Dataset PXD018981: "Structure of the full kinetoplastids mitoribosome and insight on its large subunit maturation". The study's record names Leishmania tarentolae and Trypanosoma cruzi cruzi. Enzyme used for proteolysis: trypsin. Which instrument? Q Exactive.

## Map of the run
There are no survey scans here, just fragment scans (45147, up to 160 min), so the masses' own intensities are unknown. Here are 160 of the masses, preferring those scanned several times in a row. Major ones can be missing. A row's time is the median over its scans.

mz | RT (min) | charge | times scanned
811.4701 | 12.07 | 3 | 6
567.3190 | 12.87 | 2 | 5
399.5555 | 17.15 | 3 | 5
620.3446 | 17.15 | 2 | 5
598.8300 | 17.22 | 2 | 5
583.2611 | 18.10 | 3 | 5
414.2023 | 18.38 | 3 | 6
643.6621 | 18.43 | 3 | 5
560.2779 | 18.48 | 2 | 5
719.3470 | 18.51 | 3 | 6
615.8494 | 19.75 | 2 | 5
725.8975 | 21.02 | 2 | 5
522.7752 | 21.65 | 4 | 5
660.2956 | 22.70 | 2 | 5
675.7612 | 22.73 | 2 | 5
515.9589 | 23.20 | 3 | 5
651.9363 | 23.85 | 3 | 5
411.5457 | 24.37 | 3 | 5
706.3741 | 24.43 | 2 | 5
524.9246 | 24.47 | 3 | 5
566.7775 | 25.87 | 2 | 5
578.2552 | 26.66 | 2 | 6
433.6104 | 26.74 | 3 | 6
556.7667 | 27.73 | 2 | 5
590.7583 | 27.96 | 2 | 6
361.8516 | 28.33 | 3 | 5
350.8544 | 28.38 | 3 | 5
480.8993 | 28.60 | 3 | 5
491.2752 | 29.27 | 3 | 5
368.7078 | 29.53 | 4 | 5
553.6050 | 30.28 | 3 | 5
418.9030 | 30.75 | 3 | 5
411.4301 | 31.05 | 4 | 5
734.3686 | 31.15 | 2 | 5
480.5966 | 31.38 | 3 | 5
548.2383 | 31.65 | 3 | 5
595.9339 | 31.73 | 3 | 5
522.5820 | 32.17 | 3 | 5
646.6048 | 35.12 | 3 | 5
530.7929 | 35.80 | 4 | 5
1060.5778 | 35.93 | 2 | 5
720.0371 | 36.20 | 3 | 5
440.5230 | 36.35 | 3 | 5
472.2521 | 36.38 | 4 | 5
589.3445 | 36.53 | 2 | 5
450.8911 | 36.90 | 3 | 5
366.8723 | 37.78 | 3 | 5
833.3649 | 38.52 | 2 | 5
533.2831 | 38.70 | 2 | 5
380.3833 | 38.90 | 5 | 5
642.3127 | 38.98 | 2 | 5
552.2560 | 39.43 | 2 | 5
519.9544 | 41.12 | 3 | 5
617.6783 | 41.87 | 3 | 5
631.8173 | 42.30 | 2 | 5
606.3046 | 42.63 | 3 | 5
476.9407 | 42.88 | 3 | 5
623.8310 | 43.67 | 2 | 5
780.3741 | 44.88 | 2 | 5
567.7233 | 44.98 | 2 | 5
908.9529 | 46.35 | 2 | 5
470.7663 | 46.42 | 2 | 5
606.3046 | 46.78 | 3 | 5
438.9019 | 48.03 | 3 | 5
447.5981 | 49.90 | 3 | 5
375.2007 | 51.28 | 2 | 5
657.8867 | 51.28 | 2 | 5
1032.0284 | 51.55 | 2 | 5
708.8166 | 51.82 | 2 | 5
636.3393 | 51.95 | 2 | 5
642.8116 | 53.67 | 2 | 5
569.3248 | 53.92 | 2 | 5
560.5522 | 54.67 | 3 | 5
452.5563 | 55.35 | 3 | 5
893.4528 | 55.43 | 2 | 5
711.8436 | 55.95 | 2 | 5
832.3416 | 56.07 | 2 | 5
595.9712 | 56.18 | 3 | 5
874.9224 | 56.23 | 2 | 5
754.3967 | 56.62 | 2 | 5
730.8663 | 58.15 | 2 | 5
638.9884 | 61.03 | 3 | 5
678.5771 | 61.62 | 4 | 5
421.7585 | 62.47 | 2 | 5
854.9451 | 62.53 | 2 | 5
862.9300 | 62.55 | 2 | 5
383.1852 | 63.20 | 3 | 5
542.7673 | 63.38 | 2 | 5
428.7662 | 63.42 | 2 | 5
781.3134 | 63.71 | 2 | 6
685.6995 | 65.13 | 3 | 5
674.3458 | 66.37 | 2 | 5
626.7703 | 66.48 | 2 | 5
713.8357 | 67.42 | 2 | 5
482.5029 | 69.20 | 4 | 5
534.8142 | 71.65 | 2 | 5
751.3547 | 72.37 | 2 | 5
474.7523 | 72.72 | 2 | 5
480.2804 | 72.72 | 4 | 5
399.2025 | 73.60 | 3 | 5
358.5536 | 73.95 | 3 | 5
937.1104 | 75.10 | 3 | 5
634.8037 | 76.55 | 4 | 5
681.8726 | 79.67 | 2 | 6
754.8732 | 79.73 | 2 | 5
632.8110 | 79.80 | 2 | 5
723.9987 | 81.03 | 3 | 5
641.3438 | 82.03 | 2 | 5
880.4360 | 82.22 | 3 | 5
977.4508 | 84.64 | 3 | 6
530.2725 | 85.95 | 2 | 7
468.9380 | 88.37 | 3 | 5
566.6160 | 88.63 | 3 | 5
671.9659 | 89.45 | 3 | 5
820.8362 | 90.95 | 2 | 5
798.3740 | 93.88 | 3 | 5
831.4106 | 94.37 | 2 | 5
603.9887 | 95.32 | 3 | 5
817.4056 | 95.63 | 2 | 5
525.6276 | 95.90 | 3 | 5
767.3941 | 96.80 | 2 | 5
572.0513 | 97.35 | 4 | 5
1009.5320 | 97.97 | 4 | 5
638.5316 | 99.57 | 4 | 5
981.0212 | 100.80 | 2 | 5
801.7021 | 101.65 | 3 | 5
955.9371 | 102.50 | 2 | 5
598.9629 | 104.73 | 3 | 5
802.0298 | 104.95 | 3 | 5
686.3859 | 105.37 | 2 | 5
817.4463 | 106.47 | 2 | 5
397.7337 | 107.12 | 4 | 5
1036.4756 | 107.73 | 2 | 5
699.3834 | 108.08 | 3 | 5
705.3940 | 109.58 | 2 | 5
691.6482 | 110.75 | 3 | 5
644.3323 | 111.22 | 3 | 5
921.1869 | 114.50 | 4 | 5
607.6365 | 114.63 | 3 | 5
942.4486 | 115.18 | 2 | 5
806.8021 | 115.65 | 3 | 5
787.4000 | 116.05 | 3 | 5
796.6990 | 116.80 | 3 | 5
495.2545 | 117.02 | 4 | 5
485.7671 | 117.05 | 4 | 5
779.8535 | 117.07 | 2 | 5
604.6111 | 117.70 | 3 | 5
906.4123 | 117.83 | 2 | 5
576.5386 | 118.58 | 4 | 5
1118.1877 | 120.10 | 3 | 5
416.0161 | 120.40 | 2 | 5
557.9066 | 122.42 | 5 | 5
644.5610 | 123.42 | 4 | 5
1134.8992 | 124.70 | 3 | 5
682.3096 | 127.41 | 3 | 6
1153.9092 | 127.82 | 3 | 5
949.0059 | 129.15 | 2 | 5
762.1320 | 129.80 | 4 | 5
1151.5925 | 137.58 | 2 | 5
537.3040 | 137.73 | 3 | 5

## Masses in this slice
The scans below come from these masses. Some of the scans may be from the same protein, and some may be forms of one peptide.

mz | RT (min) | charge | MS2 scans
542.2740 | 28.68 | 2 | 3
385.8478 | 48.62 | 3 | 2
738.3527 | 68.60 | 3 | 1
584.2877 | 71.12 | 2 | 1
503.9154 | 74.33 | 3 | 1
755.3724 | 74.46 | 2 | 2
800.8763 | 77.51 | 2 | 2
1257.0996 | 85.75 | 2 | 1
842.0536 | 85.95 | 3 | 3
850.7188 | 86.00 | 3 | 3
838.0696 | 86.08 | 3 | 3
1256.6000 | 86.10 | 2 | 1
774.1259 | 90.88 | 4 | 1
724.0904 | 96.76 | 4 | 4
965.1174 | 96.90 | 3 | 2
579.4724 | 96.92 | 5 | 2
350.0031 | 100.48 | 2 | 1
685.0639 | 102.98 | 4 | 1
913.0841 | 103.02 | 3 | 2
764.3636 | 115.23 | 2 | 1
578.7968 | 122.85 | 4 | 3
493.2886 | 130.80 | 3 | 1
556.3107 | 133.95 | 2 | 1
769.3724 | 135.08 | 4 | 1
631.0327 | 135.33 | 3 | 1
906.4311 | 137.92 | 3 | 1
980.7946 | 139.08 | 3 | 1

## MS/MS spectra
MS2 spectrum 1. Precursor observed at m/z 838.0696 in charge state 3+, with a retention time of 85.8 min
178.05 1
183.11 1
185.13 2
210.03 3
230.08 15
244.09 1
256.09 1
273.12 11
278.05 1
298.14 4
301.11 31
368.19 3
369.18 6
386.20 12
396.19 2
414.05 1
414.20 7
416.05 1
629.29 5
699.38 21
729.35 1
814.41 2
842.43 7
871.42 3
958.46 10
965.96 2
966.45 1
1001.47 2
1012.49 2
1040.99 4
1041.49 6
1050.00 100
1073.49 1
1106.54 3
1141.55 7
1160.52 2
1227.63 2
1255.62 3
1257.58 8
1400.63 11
Sequence: GGDAIPASSRETLPSDSGDGPARLEG
Estimated probability: 99%
Protein: Uncharacterized protein (C3747_113g97, A0A2V2WEB9, Trypanosoma cruzi)
Fragment annotation: y21^2+ (1050.00), b4 (301.11), y7 (699.38), b3 (230.08), a5 (386.20), a4 (273.12), y10 (958.46), y13 (1257.58), b5 (414.20), b11 (1041.49), y13^2+ (629.29), y21-18^2+ (1040.99), y22^2+ (1106.54), b13 (1255.62), y9 (871.42), a13 (1227.63), y19^2+ (965.96), internal AI (185.13), y12 (1160.52), y20^2+ (1001.47), b5-18 (396.19), y11 (1073.49), internal GDA (244.09)

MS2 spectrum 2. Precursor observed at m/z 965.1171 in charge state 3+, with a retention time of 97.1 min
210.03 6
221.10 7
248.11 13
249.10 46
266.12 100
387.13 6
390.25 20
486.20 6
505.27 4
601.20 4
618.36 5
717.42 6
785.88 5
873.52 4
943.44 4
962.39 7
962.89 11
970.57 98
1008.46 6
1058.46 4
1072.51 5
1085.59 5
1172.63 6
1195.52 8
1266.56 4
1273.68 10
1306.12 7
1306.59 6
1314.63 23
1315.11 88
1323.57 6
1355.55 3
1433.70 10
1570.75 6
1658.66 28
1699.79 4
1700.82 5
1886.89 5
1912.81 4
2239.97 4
Sequence: HQPC(+57.02)EVSGLWEHC(+57.02)TSDPGVVLDSKR
Estimated probability: 99%
Protein: Uncharacterized protein (C3747_113g97, A0A2V2WEB9, Trypanosoma cruzi)
Fragment annotation: b2 (266.12), y9 (970.57), b2-17 (249.10), y23^2+ (1314.63), y3 (390.25), b2-18 (248.11), b16^2+ 13C (962.89), y13 (1433.70), y12 (1273.68), b16^2+ (962.39), y23-17^2+ (1306.12), y6 (717.42), y11 (1172.63), internal PC(+57.02)EV (486.20), internal PC(+57.02)E (387.13), y14 (1570.75), b11 (1323.57), b9 (1008.46), y5 (618.36), y14^2+ (785.88), y10 (1085.59), y15 (1699.79), y16^2+ (943.44), y4 (505.27), y8 (873.52)

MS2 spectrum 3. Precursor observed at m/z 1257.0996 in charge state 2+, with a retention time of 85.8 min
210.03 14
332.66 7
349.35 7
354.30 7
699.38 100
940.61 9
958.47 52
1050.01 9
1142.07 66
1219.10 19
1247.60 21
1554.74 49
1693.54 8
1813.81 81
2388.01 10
Sequence: GGDAIPASSRETLPSDSGDGPARLEG with an M+1 precursor
Estimated probability: 60%
Protein: Uncharacterized protein (C3747_113g97, A0A2V2WEB9, Trypanosoma cruzi), if the peptide is right
Fragment annotation: y7 (699.38), b19 (1813.81), y23^2+ (1142.07), y10 (958.47), b16 (1554.74), p-18^2+ (1247.60), b25^2+ (1219.10), y21^2+ (1050.01)

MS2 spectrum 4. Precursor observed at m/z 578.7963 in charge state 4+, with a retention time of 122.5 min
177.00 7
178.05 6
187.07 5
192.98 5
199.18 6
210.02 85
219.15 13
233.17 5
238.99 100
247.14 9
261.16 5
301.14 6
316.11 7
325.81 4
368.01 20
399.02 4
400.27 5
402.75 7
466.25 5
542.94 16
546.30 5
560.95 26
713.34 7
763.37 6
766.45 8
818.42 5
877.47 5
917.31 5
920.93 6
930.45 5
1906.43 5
Sequence: no peptide assigned

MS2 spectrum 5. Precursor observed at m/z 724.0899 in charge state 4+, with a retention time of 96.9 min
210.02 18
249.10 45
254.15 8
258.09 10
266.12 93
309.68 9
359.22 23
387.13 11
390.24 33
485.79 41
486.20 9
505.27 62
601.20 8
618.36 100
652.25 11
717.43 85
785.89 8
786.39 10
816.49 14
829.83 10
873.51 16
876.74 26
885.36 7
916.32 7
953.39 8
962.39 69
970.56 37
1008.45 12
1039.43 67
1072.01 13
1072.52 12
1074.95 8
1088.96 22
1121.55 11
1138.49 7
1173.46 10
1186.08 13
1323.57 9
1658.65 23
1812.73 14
The same neutral mass as scan 2, at another charge and at about the same time. The peaks in common include scan 2's b16^2+, y3, y4, y5, y6, y8, y9 and y14^2+.
Sequence: HQPC(+57.02)EVSGLWEHC(+57.02)TSDPGVVLDSKR
Estimated probability: 99%
Protein: Uncharacterized protein (C3747_113g97, A0A2V2WEB9, Trypanosoma cruzi)
Fragment annotation: y5 (618.36), b2 (266.12), y6 (717.43), b16^2+ (962.39), b18^2+ (1039.43), y4 (505.27), b2-17 (249.10), y9^2+ (485.79), y9 (970.56), y3 (390.24), y23^3+ (876.74), y6^2+ (359.22), b19^2+ (1088.96), y8 (873.51), y7 (816.49), y21^2+ (1186.08), y19^2+ (1072.01), b9 (1008.45), b5 (652.25), y20^2+ (1121.55), internal PC(+57.02)E (387.13), internal PC(+57.02) (258.09), y14^2+ 13C (786.39), internal PC(+57.02)EV (486.20), y5^2+ (309.68), b11 (1323.57), internal PGV (254.15), b16-18^2+ (953.39), y14^2+ (785.89), b20^2+ (1138.49)

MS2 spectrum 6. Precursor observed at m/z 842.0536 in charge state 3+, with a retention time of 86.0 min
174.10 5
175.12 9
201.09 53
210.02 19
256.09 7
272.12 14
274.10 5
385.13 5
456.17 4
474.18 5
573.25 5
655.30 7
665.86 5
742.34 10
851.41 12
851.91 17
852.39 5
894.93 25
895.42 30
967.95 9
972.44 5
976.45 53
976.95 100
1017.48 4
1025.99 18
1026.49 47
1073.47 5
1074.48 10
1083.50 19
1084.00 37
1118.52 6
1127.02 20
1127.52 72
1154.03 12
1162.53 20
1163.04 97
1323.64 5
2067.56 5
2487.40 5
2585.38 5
Sequence: AEASDVYSGLRGSSATETSSYTER
Estimated probability: 99%
Protein: Uncharacterized protein (C3747_113g97, A0A2V2WEB9, Trypanosoma cruzi)
Fragment annotation: y18^2+ 13C (976.95), b2 (201.09), y18^2+ (976.45), y20^2+ 13C (1084.00), y17^2+ 13C (895.42), y17^2+ (894.93), y21^2+ (1127.02), y22^2+ (1162.53), y20^2+ (1083.50), y19^2+ (1025.99), y16^2+ 13C (851.91), b3 (272.12), y16^2+ (851.41), y22-17^2+ (1154.03), y6 (742.34), y20-18^2+ (1074.48), y1 (175.12), y18-17^2+ (967.95), y5 (655.30), internal ASD-18 (256.09), y21-17^2+ (1118.52), internal ASD (274.10), b5 (474.18), y8 (972.44), b6 (573.25), y9 (1073.47), b5-18 (456.17), y19-17^2+ (1017.48)

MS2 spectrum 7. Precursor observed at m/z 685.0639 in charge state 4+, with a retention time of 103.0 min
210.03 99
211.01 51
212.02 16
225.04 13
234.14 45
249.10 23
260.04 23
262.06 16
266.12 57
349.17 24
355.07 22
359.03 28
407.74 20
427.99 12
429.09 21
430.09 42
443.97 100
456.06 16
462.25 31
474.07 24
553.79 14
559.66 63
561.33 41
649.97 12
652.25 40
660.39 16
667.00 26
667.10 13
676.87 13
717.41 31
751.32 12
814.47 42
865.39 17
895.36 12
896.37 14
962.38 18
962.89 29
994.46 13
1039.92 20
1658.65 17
Compared with scan 2, the neutral mass is about 156.10 Da lighter. Recurring here: scan 2's b2 and b16^2+. Shifted by that mass: that scan's y3 to 234.14 (y2 here), y4 to 349.17 (y3 here), y5 to 462.25 (y4 here), y6 to 561.33 (y5 here), y8 to 717.41 (y7 here).
Sequence: HQPC(+57.02)EVSGLWEHC(+57.02)TSDPGVVLDSK
Estimated probability: 99%
Protein: Uncharacterized protein (C3747_113g97, A0A2V2WEB9, Trypanosoma cruzi)
Fragment annotation: b2 (266.12), y2 (234.14), y8 (814.47), y5 (561.33), b5 (652.25), y4 (462.25), y7 (717.41), y3 (349.17), b2-17 (249.10), y8^2+ (407.74), b16^2+ (962.38), y15^2+ (865.39), y6 (660.39), b15-17^2+ (896.37), b6 (751.32), b8 (895.36)

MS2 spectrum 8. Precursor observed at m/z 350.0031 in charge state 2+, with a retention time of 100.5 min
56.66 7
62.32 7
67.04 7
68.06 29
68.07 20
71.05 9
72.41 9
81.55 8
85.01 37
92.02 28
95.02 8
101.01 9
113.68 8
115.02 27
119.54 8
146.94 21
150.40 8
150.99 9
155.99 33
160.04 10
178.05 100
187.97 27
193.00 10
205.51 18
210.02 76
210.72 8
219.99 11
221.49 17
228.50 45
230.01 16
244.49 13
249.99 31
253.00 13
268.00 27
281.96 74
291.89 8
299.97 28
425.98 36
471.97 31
Sequence: no peptide assigned

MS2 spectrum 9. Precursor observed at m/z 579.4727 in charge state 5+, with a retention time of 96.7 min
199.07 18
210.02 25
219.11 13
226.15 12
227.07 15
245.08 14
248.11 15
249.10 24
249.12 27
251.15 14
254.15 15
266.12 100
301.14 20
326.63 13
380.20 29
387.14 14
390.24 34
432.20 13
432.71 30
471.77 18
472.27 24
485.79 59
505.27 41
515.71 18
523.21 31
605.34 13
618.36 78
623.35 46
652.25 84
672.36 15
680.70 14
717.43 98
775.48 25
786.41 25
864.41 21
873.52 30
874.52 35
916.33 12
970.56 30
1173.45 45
Same neutral mass as scan 2, in a different charge state and at about the same time. The peaks in common include that scan's b2, y3, y4, y5, y6, y8 and y9.
Sequence: HQPC(+57.02)EVSGLWEHC(+57.02)TSDPGVVLDSKR
Estimated probability: 90%
Protein: Uncharacterized protein (C3747_113g97, A0A2V2WEB9, Trypanosoma cruzi)
Fragment annotation: b2 (266.12), y6 (717.43), b5 (652.25), y5 (618.36), y9^2+ (485.79), y4 (505.27), y3 (390.24), b4 (523.21), y8 (873.52), y9 (970.56), b2-17 (249.10), internal PGV (254.15), b2-18 (248.11), internal PC(+57.02)E (387.14), b5^2+ (326.63)

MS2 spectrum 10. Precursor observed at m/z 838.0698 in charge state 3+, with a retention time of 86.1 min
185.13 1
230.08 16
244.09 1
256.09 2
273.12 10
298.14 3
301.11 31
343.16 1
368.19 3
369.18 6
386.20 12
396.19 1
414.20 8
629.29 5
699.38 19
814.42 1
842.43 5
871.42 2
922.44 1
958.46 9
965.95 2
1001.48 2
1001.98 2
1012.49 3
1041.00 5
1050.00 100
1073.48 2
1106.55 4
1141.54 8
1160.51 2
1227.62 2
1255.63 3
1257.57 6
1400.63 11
Same precursor as scan 1 and at about the same time. Shared peaks include scan 1's y11, y12, y13, y13^2+, y19^2+, y20^2+, y21^2+ and y22^2+.
Sequence: GGDAIPASSRETLPSDSGDGPARLEG
Estimated probability: 90%
Protein: Uncharacterized protein (C3747_113g97, A0A2V2WEB9, Trypanosoma cruzi)
Fragment annotation: y21^2+ (1050.00), b4 (301.11), y7 (699.38), b3 (230.08), a5 (386.20), a4 (273.12), y10 (958.46), b5 (414.20), y13 (1257.57), y21-18^2+ (1041.00), y13^2+ (629.29), y22^2+ (1106.55), b13 (1255.63), y19^2+ (965.95), y20^2+ 13C (1001.98), y9 (871.42), a13 (1227.62), y11 (1073.48), y12 (1160.51), y20^2+ (1001.48), internal AI (185.13), internal GDA (244.09), b5-18 (396.19), y18^2+ (922.44), internal PASS (343.16)

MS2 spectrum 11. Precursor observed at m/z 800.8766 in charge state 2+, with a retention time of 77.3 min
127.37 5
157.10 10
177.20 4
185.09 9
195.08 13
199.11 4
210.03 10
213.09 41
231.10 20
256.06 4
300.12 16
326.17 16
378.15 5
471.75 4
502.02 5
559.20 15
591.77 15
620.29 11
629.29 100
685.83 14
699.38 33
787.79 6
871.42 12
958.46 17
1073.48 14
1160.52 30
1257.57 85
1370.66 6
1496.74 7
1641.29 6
Compared with scan 1, this peptide measures about 911.45 Da lighter. The peaks in common include that scan's y7, y9, y10, y11, y12, y13 and y13^2+.
Sequence: ETLPSDSGDGPARLEG
Estimated probability: 90%
Protein: Uncharacterized protein (C3747_113g97, A0A2V2WEB9, Trypanosoma cruzi)
Fragment annotation: y13^2+ (629.29), y13 (1257.57), b2-18 (213.09), y7 (699.38), y12 (1160.52), b2 (231.10), y10 (958.46), b3-18 (326.17), internal PSD (300.12), internal PSDSGD (559.20), y11 (1073.48), y14^2+ (685.83), y9 (871.42), y13-18^2+ (620.29), internal PS-28 (157.10), internal PS (185.09), y14 (1370.66)

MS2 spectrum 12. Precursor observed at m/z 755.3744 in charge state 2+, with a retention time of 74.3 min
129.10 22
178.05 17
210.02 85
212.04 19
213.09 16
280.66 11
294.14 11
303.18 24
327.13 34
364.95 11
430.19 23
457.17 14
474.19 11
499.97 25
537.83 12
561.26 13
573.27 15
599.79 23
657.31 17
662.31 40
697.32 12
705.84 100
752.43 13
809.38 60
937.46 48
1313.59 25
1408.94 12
Sequence: VPDNFKFTEEQR
Estimated probability: 99%
Protein: Uncharacterized protein (C3747_113g97, A0A2V2WEB9, Trypanosoma cruzi)
Fragment annotation: y11^2+ (705.84), y6 (809.38), y7 (937.46), y5 (662.31), internal PDN (327.13), y10 (1313.59), y2 (303.18), y9^2+ (599.79), y10^2+ (657.31), internal PD (213.09), b5 (573.27), y4 (561.26), y11-17^2+ (697.32), internal PDNF (474.19), b3-18 (294.14)

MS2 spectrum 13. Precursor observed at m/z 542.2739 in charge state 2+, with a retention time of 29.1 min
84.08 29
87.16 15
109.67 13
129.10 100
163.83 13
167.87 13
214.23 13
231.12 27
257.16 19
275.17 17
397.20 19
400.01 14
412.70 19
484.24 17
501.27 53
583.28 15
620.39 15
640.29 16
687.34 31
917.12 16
Sequence: MKHWPEQK
Estimated probability: 99%
Protein: Uncharacterized protein (C3747_113g97, A0A2V2WEB9, Trypanosoma cruzi)
Fragment annotation: y1-18 (129.10), y4 (501.27), y5 (687.34), imm K-17 (84.08), b3 (397.20), y6^2+ (412.70), y2 (275.17), y4-17 (484.24), b4 (583.28)

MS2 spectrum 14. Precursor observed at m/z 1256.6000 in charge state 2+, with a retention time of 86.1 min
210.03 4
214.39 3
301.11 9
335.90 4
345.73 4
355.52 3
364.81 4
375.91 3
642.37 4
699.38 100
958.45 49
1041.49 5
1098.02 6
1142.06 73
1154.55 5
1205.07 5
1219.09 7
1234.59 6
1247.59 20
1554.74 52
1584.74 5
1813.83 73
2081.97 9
Same neutral mass as scan 1, in a different charge state and at about the same time. The peaks in common include that scan's b4, b11, y7 and y10.
Sequence: GGDAIPASSRETLPSDSGDGPARLEG
Estimated probability: 90%
Protein: Uncharacterized protein (C3747_113g97, A0A2V2WEB9, Trypanosoma cruzi)
Fragment annotation: y7 (699.38), y23^2+ (1142.06), b19 (1813.83), b16 (1554.74), y10 (958.45), p-18^2+ (1247.59), b4 (301.11), y21-17 (2081.97), b25^2+ (1219.09), b23^2+ (1098.02), b11 (1041.49), b24^2+ (1154.55)

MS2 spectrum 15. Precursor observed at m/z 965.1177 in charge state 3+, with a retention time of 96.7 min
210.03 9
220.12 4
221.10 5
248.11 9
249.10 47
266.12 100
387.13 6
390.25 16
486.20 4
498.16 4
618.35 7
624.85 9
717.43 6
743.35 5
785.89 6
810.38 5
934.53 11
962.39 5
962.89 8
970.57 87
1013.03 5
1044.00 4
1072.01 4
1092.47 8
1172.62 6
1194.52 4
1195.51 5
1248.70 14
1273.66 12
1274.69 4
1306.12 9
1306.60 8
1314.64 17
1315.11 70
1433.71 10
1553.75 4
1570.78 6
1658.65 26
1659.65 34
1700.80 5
The same neutral mass as scan 5, in a different charge state and at about the same time. Shared peaks include scan 5's b2, b16^2+, y3, y5, y6, y9, y14^2+ and y19^2+.
Sequence: HQPC(+57.02)EVSGLWEHC(+57.02)TSDPGVVLDSKR
Estimated probability: 90%
Protein: Uncharacterized protein (C3747_113g97, A0A2V2WEB9, Trypanosoma cruzi)
Fragment annotation: b2 (266.12), y9 (970.57), b2-17 (249.10), y23^2+ (1314.64), y3 (390.25), y12 (1273.66), y13 (1433.71), b2-18 (248.11), y23-17^2+ (1306.12), b16^2+ 13C (962.89), y5 (618.35), y6 (717.43), y11 (1172.62), y14 (1570.78), internal PC(+57.02)E (387.13), y14^2+ (785.89), b10 13C (1195.51), b16^2+ (962.39), internal PC(+57.02)EV (486.20), y19^2+ (1072.01), y14-17 (1553.75), b10 (1194.52)

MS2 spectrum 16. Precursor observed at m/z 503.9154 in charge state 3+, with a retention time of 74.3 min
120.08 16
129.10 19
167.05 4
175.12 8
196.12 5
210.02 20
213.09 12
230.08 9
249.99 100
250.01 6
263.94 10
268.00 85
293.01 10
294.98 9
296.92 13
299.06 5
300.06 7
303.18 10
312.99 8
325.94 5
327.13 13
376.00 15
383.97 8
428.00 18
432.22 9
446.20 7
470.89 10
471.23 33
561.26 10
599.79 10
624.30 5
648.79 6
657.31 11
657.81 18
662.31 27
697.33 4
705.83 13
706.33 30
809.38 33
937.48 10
Same neutral mass as scan 12, in a different charge state and at about the same time. Recurring here: that scan's y2, y4, y5, y6, y7, y9^2+, y10^2+ and y11^2+.
Sequence: VPDNFKFTEEQR
Estimated probability: 99%
Protein: Uncharacterized protein (C3747_113g97, A0A2V2WEB9, Trypanosoma cruzi)
Fragment annotation: y6 (809.38), y5 (662.31), imm F (120.08), internal PDN (327.13), y11^2+ (705.83), y10^2+ (657.31), y7 (937.48), y2 (303.18), y4 (561.26), y9^2+ (599.79), y11^3+ (470.89), y3 (432.22), y1 (175.12), y10-17^2+ (648.79), y11-17^2+ (697.33)

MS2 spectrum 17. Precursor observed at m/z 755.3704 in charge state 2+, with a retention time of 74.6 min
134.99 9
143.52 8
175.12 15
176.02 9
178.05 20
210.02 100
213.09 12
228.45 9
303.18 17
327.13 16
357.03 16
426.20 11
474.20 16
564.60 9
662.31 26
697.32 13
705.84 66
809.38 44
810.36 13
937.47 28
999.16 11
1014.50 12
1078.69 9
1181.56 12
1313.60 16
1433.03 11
The same neutral mass as scan 16, in a different charge state and at about the same time. Shared peaks include that scan's y1, y2, y5, y6, y7 and y11^2+.
Sequence: VPDNFKFTEEQR
Estimated probability: 99%
Protein: Uncharacterized protein (C3747_113g97, A0A2V2WEB9, Trypanosoma cruzi)
Fragment annotation: y11^2+ (705.84), y6 (809.38), y7 (937.47), y5 (662.31), y2 (303.18), internal PDNF (474.20), internal PDN (327.13), y10 (1313.60), y1 (175.12), y11-17^2+ (697.32), y9-17 (1181.56), internal PD (213.09), b4 (426.20)

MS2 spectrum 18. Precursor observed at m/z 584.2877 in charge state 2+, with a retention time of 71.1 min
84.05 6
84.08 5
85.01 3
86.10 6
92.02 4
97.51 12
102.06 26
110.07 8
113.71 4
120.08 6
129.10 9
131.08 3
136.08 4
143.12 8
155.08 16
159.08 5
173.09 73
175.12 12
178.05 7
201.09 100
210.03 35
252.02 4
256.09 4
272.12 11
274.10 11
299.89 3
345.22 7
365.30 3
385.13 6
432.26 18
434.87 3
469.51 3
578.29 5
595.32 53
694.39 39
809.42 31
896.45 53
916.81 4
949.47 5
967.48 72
Relative to scan 6, the neutral mass is about 1356.58 Da lighter. Shared peaks include scan 6's b2, b3 and y1.
Sequence: AEASDVYSGLR
Estimated probability: 99%
Protein: Uncharacterized protein (C3747_113g97, A0A2V2WEB9, Trypanosoma cruzi)
Fragment annotation: b2 (201.09), a2 (173.09), y9 (967.48), y5 (595.32), y8 (896.45), y6 (694.39), y7 (809.42), imm E (102.06), y4 (432.26), y1 (175.12), internal ASD (274.10), b3 (272.12), y3 (345.22), imm E-18 (84.05), imm L/I (86.10), internal AS (159.08), y9-18 (949.47), y5-17 (578.29), imm Y (136.08), internal ASD-18 (256.09), internal AS-28 (131.08)

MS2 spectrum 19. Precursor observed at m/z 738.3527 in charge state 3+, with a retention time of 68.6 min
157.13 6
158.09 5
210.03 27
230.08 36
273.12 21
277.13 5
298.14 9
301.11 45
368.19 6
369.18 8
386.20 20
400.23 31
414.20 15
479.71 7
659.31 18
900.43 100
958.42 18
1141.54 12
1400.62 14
Relative to scan 14, this peptide measures about 299.15 Da lighter. Shared peaks include scan 14's b4. Moved by the same mass: that scan's y7 to 400.23 (y4 here), y10 to 659.31 (y7 here).
Sequence: GGDAIPASSRETLPSDSGDGPAR
Estimated probability: 90%
Protein: Uncharacterized protein (C3747_113g97, A0A2V2WEB9, Trypanosoma cruzi)
Fragment annotation: y18^2+ (900.43), b4 (301.11), b3 (230.08), y4 (400.23), a4 (273.12), a5 (386.20), y7 (659.31), y10 (958.42), b5 (414.20), y10^2+ (479.71), y1-17 (158.09)

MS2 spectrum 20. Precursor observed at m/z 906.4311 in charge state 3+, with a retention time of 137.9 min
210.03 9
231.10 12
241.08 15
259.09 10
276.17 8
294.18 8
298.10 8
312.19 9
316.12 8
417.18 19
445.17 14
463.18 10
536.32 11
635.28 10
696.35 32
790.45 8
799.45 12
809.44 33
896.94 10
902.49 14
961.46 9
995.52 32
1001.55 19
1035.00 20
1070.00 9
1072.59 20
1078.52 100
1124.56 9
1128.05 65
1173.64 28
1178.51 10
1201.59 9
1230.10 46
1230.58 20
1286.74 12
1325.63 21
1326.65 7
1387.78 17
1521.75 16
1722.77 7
Sequence: EEGFVSFERDPVSNEWLC(+57.02)FITR
Estimated probability: 99%
Protein: Uncharacterized protein (C3747_113g97, A0A2V2WEB9, Trypanosoma cruzi)
Fragment annotation: y17^2+ (1078.52), y18^2+ (1128.05), y20^2+ (1230.10), y6 (809.44), y5 (696.35), y7 (995.52), y10 (1325.63), y16^2+ (1035.00), y12 (1521.75), b2-18 (241.08), b4-18 (445.17), a2 (231.10), y4 (536.32), b2 (259.09), b4 (463.18), y14^2+ (896.94), b10-18 (1178.51), y8 (1124.56), y15^2+ (961.46), y19^2+ (1201.59), y17-17^2+ (1070.00), b3-18 (298.10), b3 (316.12), y2 (276.17), b15 (1722.77)

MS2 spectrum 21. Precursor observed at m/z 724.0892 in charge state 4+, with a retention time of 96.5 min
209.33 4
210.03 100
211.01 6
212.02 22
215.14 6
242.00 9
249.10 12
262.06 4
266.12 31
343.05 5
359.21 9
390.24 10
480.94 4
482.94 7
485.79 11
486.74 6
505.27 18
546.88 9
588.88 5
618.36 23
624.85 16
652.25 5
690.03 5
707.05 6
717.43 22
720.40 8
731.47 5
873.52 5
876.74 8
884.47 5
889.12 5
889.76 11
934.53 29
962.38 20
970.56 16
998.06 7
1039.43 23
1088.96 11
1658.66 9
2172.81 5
Same neutral mass as scan 9, at another charge and at about the same time. The peaks in common include that scan's b5, y3, y4, y5, y6, y8, y9 and y9^2+.
Sequence: HQPC(+57.02)EVSGLWEHC(+57.02)TSDPGVVLDSKR
Estimated probability: 90%
Protein: Uncharacterized protein (C3747_113g97, A0A2V2WEB9, Trypanosoma cruzi)
Fragment annotation: b2 (266.12), b18^2+ (1039.43), y5 (618.36), y6 (717.43), b16^2+ (962.38), y4 (505.27), y9 (970.56), b2-17 (249.10), b19^2+ (1088.96), y9^2+ (485.79), y3 (390.24), y6^2+ (359.21), y23^3+ (876.74), y8 (873.52), b5 (652.25)

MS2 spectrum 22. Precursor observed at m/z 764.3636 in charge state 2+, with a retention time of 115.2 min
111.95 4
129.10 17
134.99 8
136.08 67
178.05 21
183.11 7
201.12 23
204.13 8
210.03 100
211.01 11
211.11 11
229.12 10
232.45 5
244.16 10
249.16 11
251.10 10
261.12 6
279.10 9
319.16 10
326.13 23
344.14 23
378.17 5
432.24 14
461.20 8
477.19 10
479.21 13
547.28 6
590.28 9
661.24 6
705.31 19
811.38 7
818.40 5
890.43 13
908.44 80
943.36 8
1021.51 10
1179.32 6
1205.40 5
Sequence: EVDYLPYTDLN(+0.98)GK
Estimated probability: 98%
Protein: Uncharacterized protein (C3747_113g97, A0A2V2WEB9, Trypanosoma cruzi)
Fragment annotation: y8 (908.44), imm Y (136.08), a2 (201.12), b3-18 (326.13), b3 (344.14), internal PYTDLN(+0.98) (705.31), y1-18 (129.10), y4 (432.24), y8-18 (890.43), b2-18 (211.11), internal DY-28 (251.10), internal PYTD (477.19), b2 (229.12), y3 (319.16), y9 (1021.51), internal PYTDL (590.28), internal DY (279.10), y2 (204.13), y7 (811.38), internal PY (261.12), y5 (547.28), internal VDY (378.17)

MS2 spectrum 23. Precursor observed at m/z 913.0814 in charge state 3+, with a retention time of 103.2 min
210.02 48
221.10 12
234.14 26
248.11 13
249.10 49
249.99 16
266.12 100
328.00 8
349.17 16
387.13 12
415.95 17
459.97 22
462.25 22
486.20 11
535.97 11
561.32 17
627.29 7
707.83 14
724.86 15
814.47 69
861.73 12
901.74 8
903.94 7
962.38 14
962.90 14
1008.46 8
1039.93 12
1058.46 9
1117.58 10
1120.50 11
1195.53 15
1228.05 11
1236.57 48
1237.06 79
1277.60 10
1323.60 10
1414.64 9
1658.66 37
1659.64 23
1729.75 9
The same neutral mass as scan 7, at another charge and at about the same time. Shared peaks include that scan's b2, y2, y3, y4, y5 and y8.
Sequence: HQPC(+57.02)EVSGLWEHC(+57.02)TSDPGVVLDSK
Estimated probability: 90%
Protein: Uncharacterized protein (C3747_113g97, A0A2V2WEB9, Trypanosoma cruzi)
Fragment annotation: b2 (266.12), y22^2+ 13C (1237.06), y8 (814.47), b2-17 (249.10), y22^2+ (1236.57), y2 (234.14), y4 (462.25), y5 (561.32), y3 (349.17), y13^2+ (707.83), b2-18 (248.11), internal PC(+57.02)E (387.13), y22-17^2+ (1228.05), internal PC(+57.02)EV (486.20), y11 (1117.58), y12 (1277.60), b9 (1008.46)

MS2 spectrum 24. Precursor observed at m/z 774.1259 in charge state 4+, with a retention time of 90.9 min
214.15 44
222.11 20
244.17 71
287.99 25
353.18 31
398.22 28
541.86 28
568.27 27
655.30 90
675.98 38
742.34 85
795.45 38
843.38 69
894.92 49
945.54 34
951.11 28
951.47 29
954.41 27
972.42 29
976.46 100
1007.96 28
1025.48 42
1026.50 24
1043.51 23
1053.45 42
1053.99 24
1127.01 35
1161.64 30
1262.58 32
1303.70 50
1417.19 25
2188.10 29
Sequence: QIAGAKAEASDVYSGLRGSSATETSSYTER with an M+1 precursor
Estimated probability: 85%
Protein: Uncharacterized protein (C3747_113g97, A0A2V2WEB9, Trypanosoma cruzi)
Fragment annotation: y18^2+ (976.46), y5 (655.30), y6 (742.34), y7 (843.38), y17^2+ (894.92), a2 (214.15), b11-17 (1025.48), y21^2+ (1127.01), y24^2+ (1262.58), b4-17 (353.18), y8 (972.42), y28^3+ (951.11), y8-18 (954.41), y4 (568.27), y28-18^2+ (1417.19)

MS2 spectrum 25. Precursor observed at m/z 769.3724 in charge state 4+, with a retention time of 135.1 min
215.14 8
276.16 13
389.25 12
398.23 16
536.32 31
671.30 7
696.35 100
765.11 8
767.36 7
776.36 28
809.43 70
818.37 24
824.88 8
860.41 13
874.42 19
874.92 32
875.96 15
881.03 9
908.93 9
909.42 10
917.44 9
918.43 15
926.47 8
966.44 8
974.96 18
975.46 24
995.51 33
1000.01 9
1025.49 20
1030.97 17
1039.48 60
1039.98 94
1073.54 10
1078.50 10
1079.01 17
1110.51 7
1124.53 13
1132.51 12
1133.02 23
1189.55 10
Sequence: QAREEGFVSFERDPVSNEWLC(+57.02)FITR with an M+2 precursor
Estimated probability: 95%
Protein: Uncharacterized protein (C3747_113g97, A0A2V2WEB9, Trypanosoma cruzi)
Fragment annotation: y5 (696.35), b18^2+ 13C (1039.98), y6 (809.43), b18^2+ (1039.48), y7 (995.51), b15^2+ 13C (874.92), y4 (536.32), b13^2+ (776.36), b7 (818.37), b17^2+ 13C (975.46), b19^2+ 13C (1133.02), b15^2+ (874.42), b17^2+ (974.96), b18-17^2+ (1030.97), y17^2+ 13C (1079.01), b8 13C (918.43), y2 (276.16), b19^2+ (1132.51), y3 (389.25), b16-17^2+ (909.42), y17^2+ (1078.50), b8 (917.44), b16-18^2+ (908.93), b14^2+ (824.88), b17-17^2+ (966.44), internal IT (215.14), b13-18^2+ (767.36), b6 (671.30)

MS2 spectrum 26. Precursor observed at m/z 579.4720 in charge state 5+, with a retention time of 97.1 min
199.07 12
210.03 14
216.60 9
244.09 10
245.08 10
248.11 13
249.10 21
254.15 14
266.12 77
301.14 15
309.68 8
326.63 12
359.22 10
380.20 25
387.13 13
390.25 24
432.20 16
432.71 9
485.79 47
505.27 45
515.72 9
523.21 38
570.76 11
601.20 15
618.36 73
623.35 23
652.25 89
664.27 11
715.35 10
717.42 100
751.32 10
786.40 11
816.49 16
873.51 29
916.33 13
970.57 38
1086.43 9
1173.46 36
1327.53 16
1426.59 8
The same precursor as scan 9 and at about the same time. Shared peaks include scan 9's b5^2+, y3, y4, y5, y6, y8, y9 and y9^2+.
Sequence: HQPC(+57.02)EVSGLWEHC(+57.02)TSDPGVVLDSKR
Estimated probability: 90%
Protein: Uncharacterized protein (C3747_113g97, A0A2V2WEB9, Trypanosoma cruzi)
Fragment annotation: y6 (717.42), b5 (652.25), b2 (266.12), y5 (618.36), y9^2+ (485.79), y4 (505.27), y9 (970.57), b4 (523.21), y8 (873.51), y3 (390.25), b2-17 (249.10), y7 (816.49), internal PGV (254.15), internal PC(+57.02)E (387.13), b2-18 (248.11), b5^2+ (326.63), y6^2+ (359.22), b6 (751.32), y5^2+ (309.68)

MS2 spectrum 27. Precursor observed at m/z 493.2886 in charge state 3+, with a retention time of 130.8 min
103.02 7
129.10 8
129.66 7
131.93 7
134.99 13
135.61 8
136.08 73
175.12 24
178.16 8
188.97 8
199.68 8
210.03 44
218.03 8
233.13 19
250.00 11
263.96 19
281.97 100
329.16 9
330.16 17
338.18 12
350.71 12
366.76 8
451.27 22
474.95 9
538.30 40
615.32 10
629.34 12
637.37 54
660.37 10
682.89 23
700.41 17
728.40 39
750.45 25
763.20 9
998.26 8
Sequence: IPRDFVLSVLYR
Estimated probability: 98%
Protein: Uncharacterized protein (C3747_113g97, A0A2V2WEB9, Trypanosoma cruzi)
Fragment annotation: imm Y (136.08), y5 (637.37), b6 (728.40), y6 (750.45), y1 (175.12), y11^2+ (682.89), y3 (451.27), b4-17^2+ (233.13), a6 (700.41), b5 (629.34), y2 (338.18), internal PRDFV (615.32)

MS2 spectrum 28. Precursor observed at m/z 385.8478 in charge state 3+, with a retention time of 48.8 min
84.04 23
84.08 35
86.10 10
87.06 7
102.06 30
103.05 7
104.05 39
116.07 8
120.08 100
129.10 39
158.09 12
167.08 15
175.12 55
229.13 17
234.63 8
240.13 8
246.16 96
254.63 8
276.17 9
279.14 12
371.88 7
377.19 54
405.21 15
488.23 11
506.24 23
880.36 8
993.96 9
Sequence: FKEMNEMAR
Estimated probability: 98%
Protein: Uncharacterized protein (C3747_113g97, A0A2V2WEB9, Trypanosoma cruzi)
Fragment annotation: imm F (120.08), y2 (246.16), y1 (175.12), y3 (377.19), imm M (104.05), imm K-17 (84.08), imm E (102.06), y4 (506.24), imm E-18 (84.04), y2-17 (229.13), b3 (405.21), y1-17 (158.09), y4-18 (488.23), b2 (276.17), y7 (880.36), imm N (87.06)

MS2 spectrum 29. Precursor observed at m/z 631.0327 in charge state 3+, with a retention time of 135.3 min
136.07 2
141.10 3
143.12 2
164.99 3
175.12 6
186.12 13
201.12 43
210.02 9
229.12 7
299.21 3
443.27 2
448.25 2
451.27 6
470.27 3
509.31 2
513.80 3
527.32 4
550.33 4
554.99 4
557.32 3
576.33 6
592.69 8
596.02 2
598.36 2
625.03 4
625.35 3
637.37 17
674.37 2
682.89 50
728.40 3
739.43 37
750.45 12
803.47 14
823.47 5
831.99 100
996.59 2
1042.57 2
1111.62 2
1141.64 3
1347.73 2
Compared with scan 27, the neutral mass is about 413.23 Da heavier. The peaks in common include scan 27's y1, y3, y5, y6 and y11^2+. Moved by the same mass: that scan's b5 to 1042.57 (b9 here), b6 to 1141.64 (b10 here).
Sequence: DLGKIPRDFVLSVLYR
Estimated probability: 99%
Protein: Uncharacterized protein (C3747_113g97, A0A2V2WEB9, Trypanosoma cruzi)
Fragment annotation: y14^2+ (831.99), y11^2+ (682.89), a2 (201.12), y12^2+ (739.43), y5 (637.37), y13^2+ (803.47), internal GK (186.12), y6 (750.45), y15^3+ (592.69), b2 (229.12), y1 (175.12), y3 (451.27), y14-17^2+ (823.47), y4 (550.33), p-18^3+ (625.03), b5 (527.32), y14^3+ (554.99), internal LGK (299.21), p-17^3+ (625.35), b10 (1141.64), internal PRDFVL (728.40), y11-17 (1347.73), y8 (996.59), b9 (1042.57), y9 (1111.62), b8^2+ (448.25), imm Y (136.07), y11-17^2+ (674.37), b5-18 (509.31)

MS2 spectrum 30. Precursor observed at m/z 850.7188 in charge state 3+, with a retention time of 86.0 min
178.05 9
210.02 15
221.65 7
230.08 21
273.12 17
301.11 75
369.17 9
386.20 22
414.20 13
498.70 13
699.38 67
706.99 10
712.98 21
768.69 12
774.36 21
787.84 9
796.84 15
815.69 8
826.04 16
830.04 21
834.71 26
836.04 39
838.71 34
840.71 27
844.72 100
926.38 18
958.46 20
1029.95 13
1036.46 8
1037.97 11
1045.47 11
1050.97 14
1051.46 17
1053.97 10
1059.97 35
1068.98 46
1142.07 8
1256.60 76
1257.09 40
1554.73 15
Sequence: GGDAIPASSRETLPSDSGDGPARLEG and a calcium ion in place of two protons (+37.947 Da), position not fixed by the fragments
Estimated probability: 40%
Protein: Uncharacterized protein (C3747_113g97, A0A2V2WEB9, Trypanosoma cruzi), if the peptide is right
Fragment annotation: p-18^3+ (844.72), b4 (301.11), y7 (699.38), y21^2+ (1068.98), y21-18^2+ (1059.97), a5 (386.20), b3 (230.08), y23^3+ (774.36), y10 (958.46), b19^2+ (926.38), a4 (273.12), b16^2+ (796.84), b5 (414.20), b16-18^2+ (787.84)

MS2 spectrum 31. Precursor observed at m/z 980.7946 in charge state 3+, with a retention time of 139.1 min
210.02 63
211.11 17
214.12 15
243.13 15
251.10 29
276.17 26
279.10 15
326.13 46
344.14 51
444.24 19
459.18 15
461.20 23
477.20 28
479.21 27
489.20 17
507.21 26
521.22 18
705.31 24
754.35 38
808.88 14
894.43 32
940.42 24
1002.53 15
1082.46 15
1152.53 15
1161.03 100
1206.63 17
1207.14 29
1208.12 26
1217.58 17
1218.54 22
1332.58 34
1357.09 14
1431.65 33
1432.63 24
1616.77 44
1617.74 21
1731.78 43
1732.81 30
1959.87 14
Against scan 22, the neutral mass is about 1412.65 Da heavier. Shared peaks include scan 22's b3. Moved by the same mass: that scan's y2 to 1616.77 (y12 here), y3 to 1731.78 (y13 here).
Sequence: EVDYLPYTDLN(+0.98)GKVNFMWWYETR
Estimated probability: 98%
Protein: Uncharacterized protein (C3747_113g97, A0A2V2WEB9, Trypanosoma cruzi)
Fragment annotation: y18^2+ (1161.03), b3 (344.14), b3-18 (326.13), y12 (1616.77), y13 (1731.78), y5 (754.35), y9 (1332.58), y10 (1431.65), internal DY-28 (251.10), internal PYTD (477.20), a4 (479.21), b4 (507.21), y2 (276.17), y6 (940.42), y8 (1218.54), b2-18 (211.11), y19^2+ (1217.58), b4-18 (489.20), internal DY (279.10), internal VN (214.12), y18-17^2+ (1152.53), y12^2+ (808.88)

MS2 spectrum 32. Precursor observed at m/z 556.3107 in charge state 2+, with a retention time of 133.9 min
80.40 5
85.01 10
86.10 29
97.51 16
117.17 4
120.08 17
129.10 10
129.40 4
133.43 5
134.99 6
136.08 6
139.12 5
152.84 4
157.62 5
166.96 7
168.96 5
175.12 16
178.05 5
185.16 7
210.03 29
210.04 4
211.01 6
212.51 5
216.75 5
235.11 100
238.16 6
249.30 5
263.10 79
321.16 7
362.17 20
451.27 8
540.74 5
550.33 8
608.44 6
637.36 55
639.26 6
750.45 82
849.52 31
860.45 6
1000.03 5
Relative to scan 27, this peptide measures about 366.24 Da lighter. The peaks in common include scan 27's y1, y3, y5 and y6. Shifted by that mass: scan 27's b5 to 263.10 (b2 here), b6 to 362.17 (b3 here).
Sequence: DFVLSVLYR
Estimated probability: 99%
Protein: Uncharacterized protein (C3747_113g97, A0A2V2WEB9, Trypanosoma cruzi)
Fragment annotation: a2 (235.11), y6 (750.45), b2 (263.10), y5 (637.36), y7 (849.52), imm L/I (86.10), b3 (362.17), imm F (120.08), y1 (175.12), y4 (550.33), y3 (451.27), y2-17 (321.16), imm Y (136.08)

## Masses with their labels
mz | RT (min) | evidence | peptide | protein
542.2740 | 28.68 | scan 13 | MKHWPEQK | Uncharacterized protein (A0A2V2WEB9)
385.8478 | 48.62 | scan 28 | FKEMNEMAR | Uncharacterized protein (A0A2V2WEB9)
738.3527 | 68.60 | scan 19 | GGDAIPASSRETLPSDSGDGPAR | Uncharacterized protein (A0A2V2WEB9)
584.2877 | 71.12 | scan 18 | AEASDVYSGLR | Uncharacterized protein (A0A2V2WEB9)
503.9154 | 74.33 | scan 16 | VPDNFKFTEEQR | Uncharacterized protein (A0A2V2WEB9)
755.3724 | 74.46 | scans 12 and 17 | VPDNFKFTEEQR | Uncharacterized protein (A0A2V2WEB9)
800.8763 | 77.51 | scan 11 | ETLPSDSGDGPARLEG | Uncharacterized protein (A0A2V2WEB9)
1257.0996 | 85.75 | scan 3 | GGDAIPASSRETLPSDSGDGPARLEG with an M+1 precursor (uncertain) | Uncharacterized protein (A0A2V2WEB9), if the peptide is right
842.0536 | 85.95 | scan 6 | AEASDVYSGLRGSSATETSSYTER | Uncharacterized protein (A0A2V2WEB9)
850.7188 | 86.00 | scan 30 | GGDAIPASSRETLPSDSGDGPARLEG, carrying a calcium ion in place of two protons (+37.947 Da) at an undetermined site (only a guess) | Uncharacterized protein (A0A2V2WEB9), if the peptide is right
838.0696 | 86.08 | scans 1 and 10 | GGDAIPASSRETLPSDSGDGPARLEG | Uncharacterized protein (A0A2V2WEB9)
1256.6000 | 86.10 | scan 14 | GGDAIPASSRETLPSDSGDGPARLEG | Uncharacterized protein (A0A2V2WEB9)
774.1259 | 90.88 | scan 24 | QIAGAKAEASDVYSGLRGSSATETSSYTER with an M+1 precursor | Uncharacterized protein (A0A2V2WEB9)
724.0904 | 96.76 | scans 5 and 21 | HQPC(+57.02)EVSGLWEHC(+57.02)TSDPGVVLDSKR | Uncharacterized protein (A0A2V2WEB9)
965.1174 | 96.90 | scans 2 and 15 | HQPC(+57.02)EVSGLWEHC(+57.02)TSDPGVVLDSKR | Uncharacterized protein (A0A2V2WEB9)
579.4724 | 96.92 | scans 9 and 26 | HQPC(+57.02)EVSGLWEHC(+57.02)TSDPGVVLDSKR | Uncharacterized protein (A0A2V2WEB9)
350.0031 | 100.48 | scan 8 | unassigned | -
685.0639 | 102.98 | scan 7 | HQPC(+57.02)EVSGLWEHC(+57.02)TSDPGVVLDSK | Uncharacterized protein (A0A2V2WEB9)
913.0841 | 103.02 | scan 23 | HQPC(+57.02)EVSGLWEHC(+57.02)TSDPGVVLDSK | Uncharacterized protein (A0A2V2WEB9)
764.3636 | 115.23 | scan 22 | EVDYLPYTDLN(+0.98)GK | Uncharacterized protein (A0A2V2WEB9)
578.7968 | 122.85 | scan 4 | unassigned | -
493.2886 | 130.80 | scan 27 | IPRDFVLSVLYR | Uncharacterized protein (A0A2V2WEB9)
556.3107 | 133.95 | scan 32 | DFVLSVLYR | Uncharacterized protein (A0A2V2WEB9)
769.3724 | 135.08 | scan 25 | QAREEGFVSFERDPVSNEWLC(+57.02)FITR with an M+2 precursor | Uncharacterized protein (A0A2V2WEB9)
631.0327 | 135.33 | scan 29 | DLGKIPRDFVLSVLYR | Uncharacterized protein (A0A2V2WEB9)
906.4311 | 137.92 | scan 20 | EEGFVSFERDPVSNEWLC(+57.02)FITR | Uncharacterized protein (A0A2V2WEB9)
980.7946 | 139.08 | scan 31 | EVDYLPYTDLN(+0.98)GKVNFMWWYETR | Uncharacterized protein (A0A2V2WEB9)

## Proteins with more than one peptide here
- Scans 1, 2, 5, 6, 7, 9, 10, 11, 12, 13, 14, 15, 16, 17, 18, 19, 20, 21, 22, 23, 24, 25, 26, 27, 28, 29, 31 and 32: 18 peptides of Uncharacterized protein (C3747_113g97, A0A2V2WEB9, Trypanosoma cruzi). These scans cover residues 26-45, 54-94, 102-126, 134-172, 197-219 and 225-250 of its 250 residues. Scans 3 and 30 may belong here too.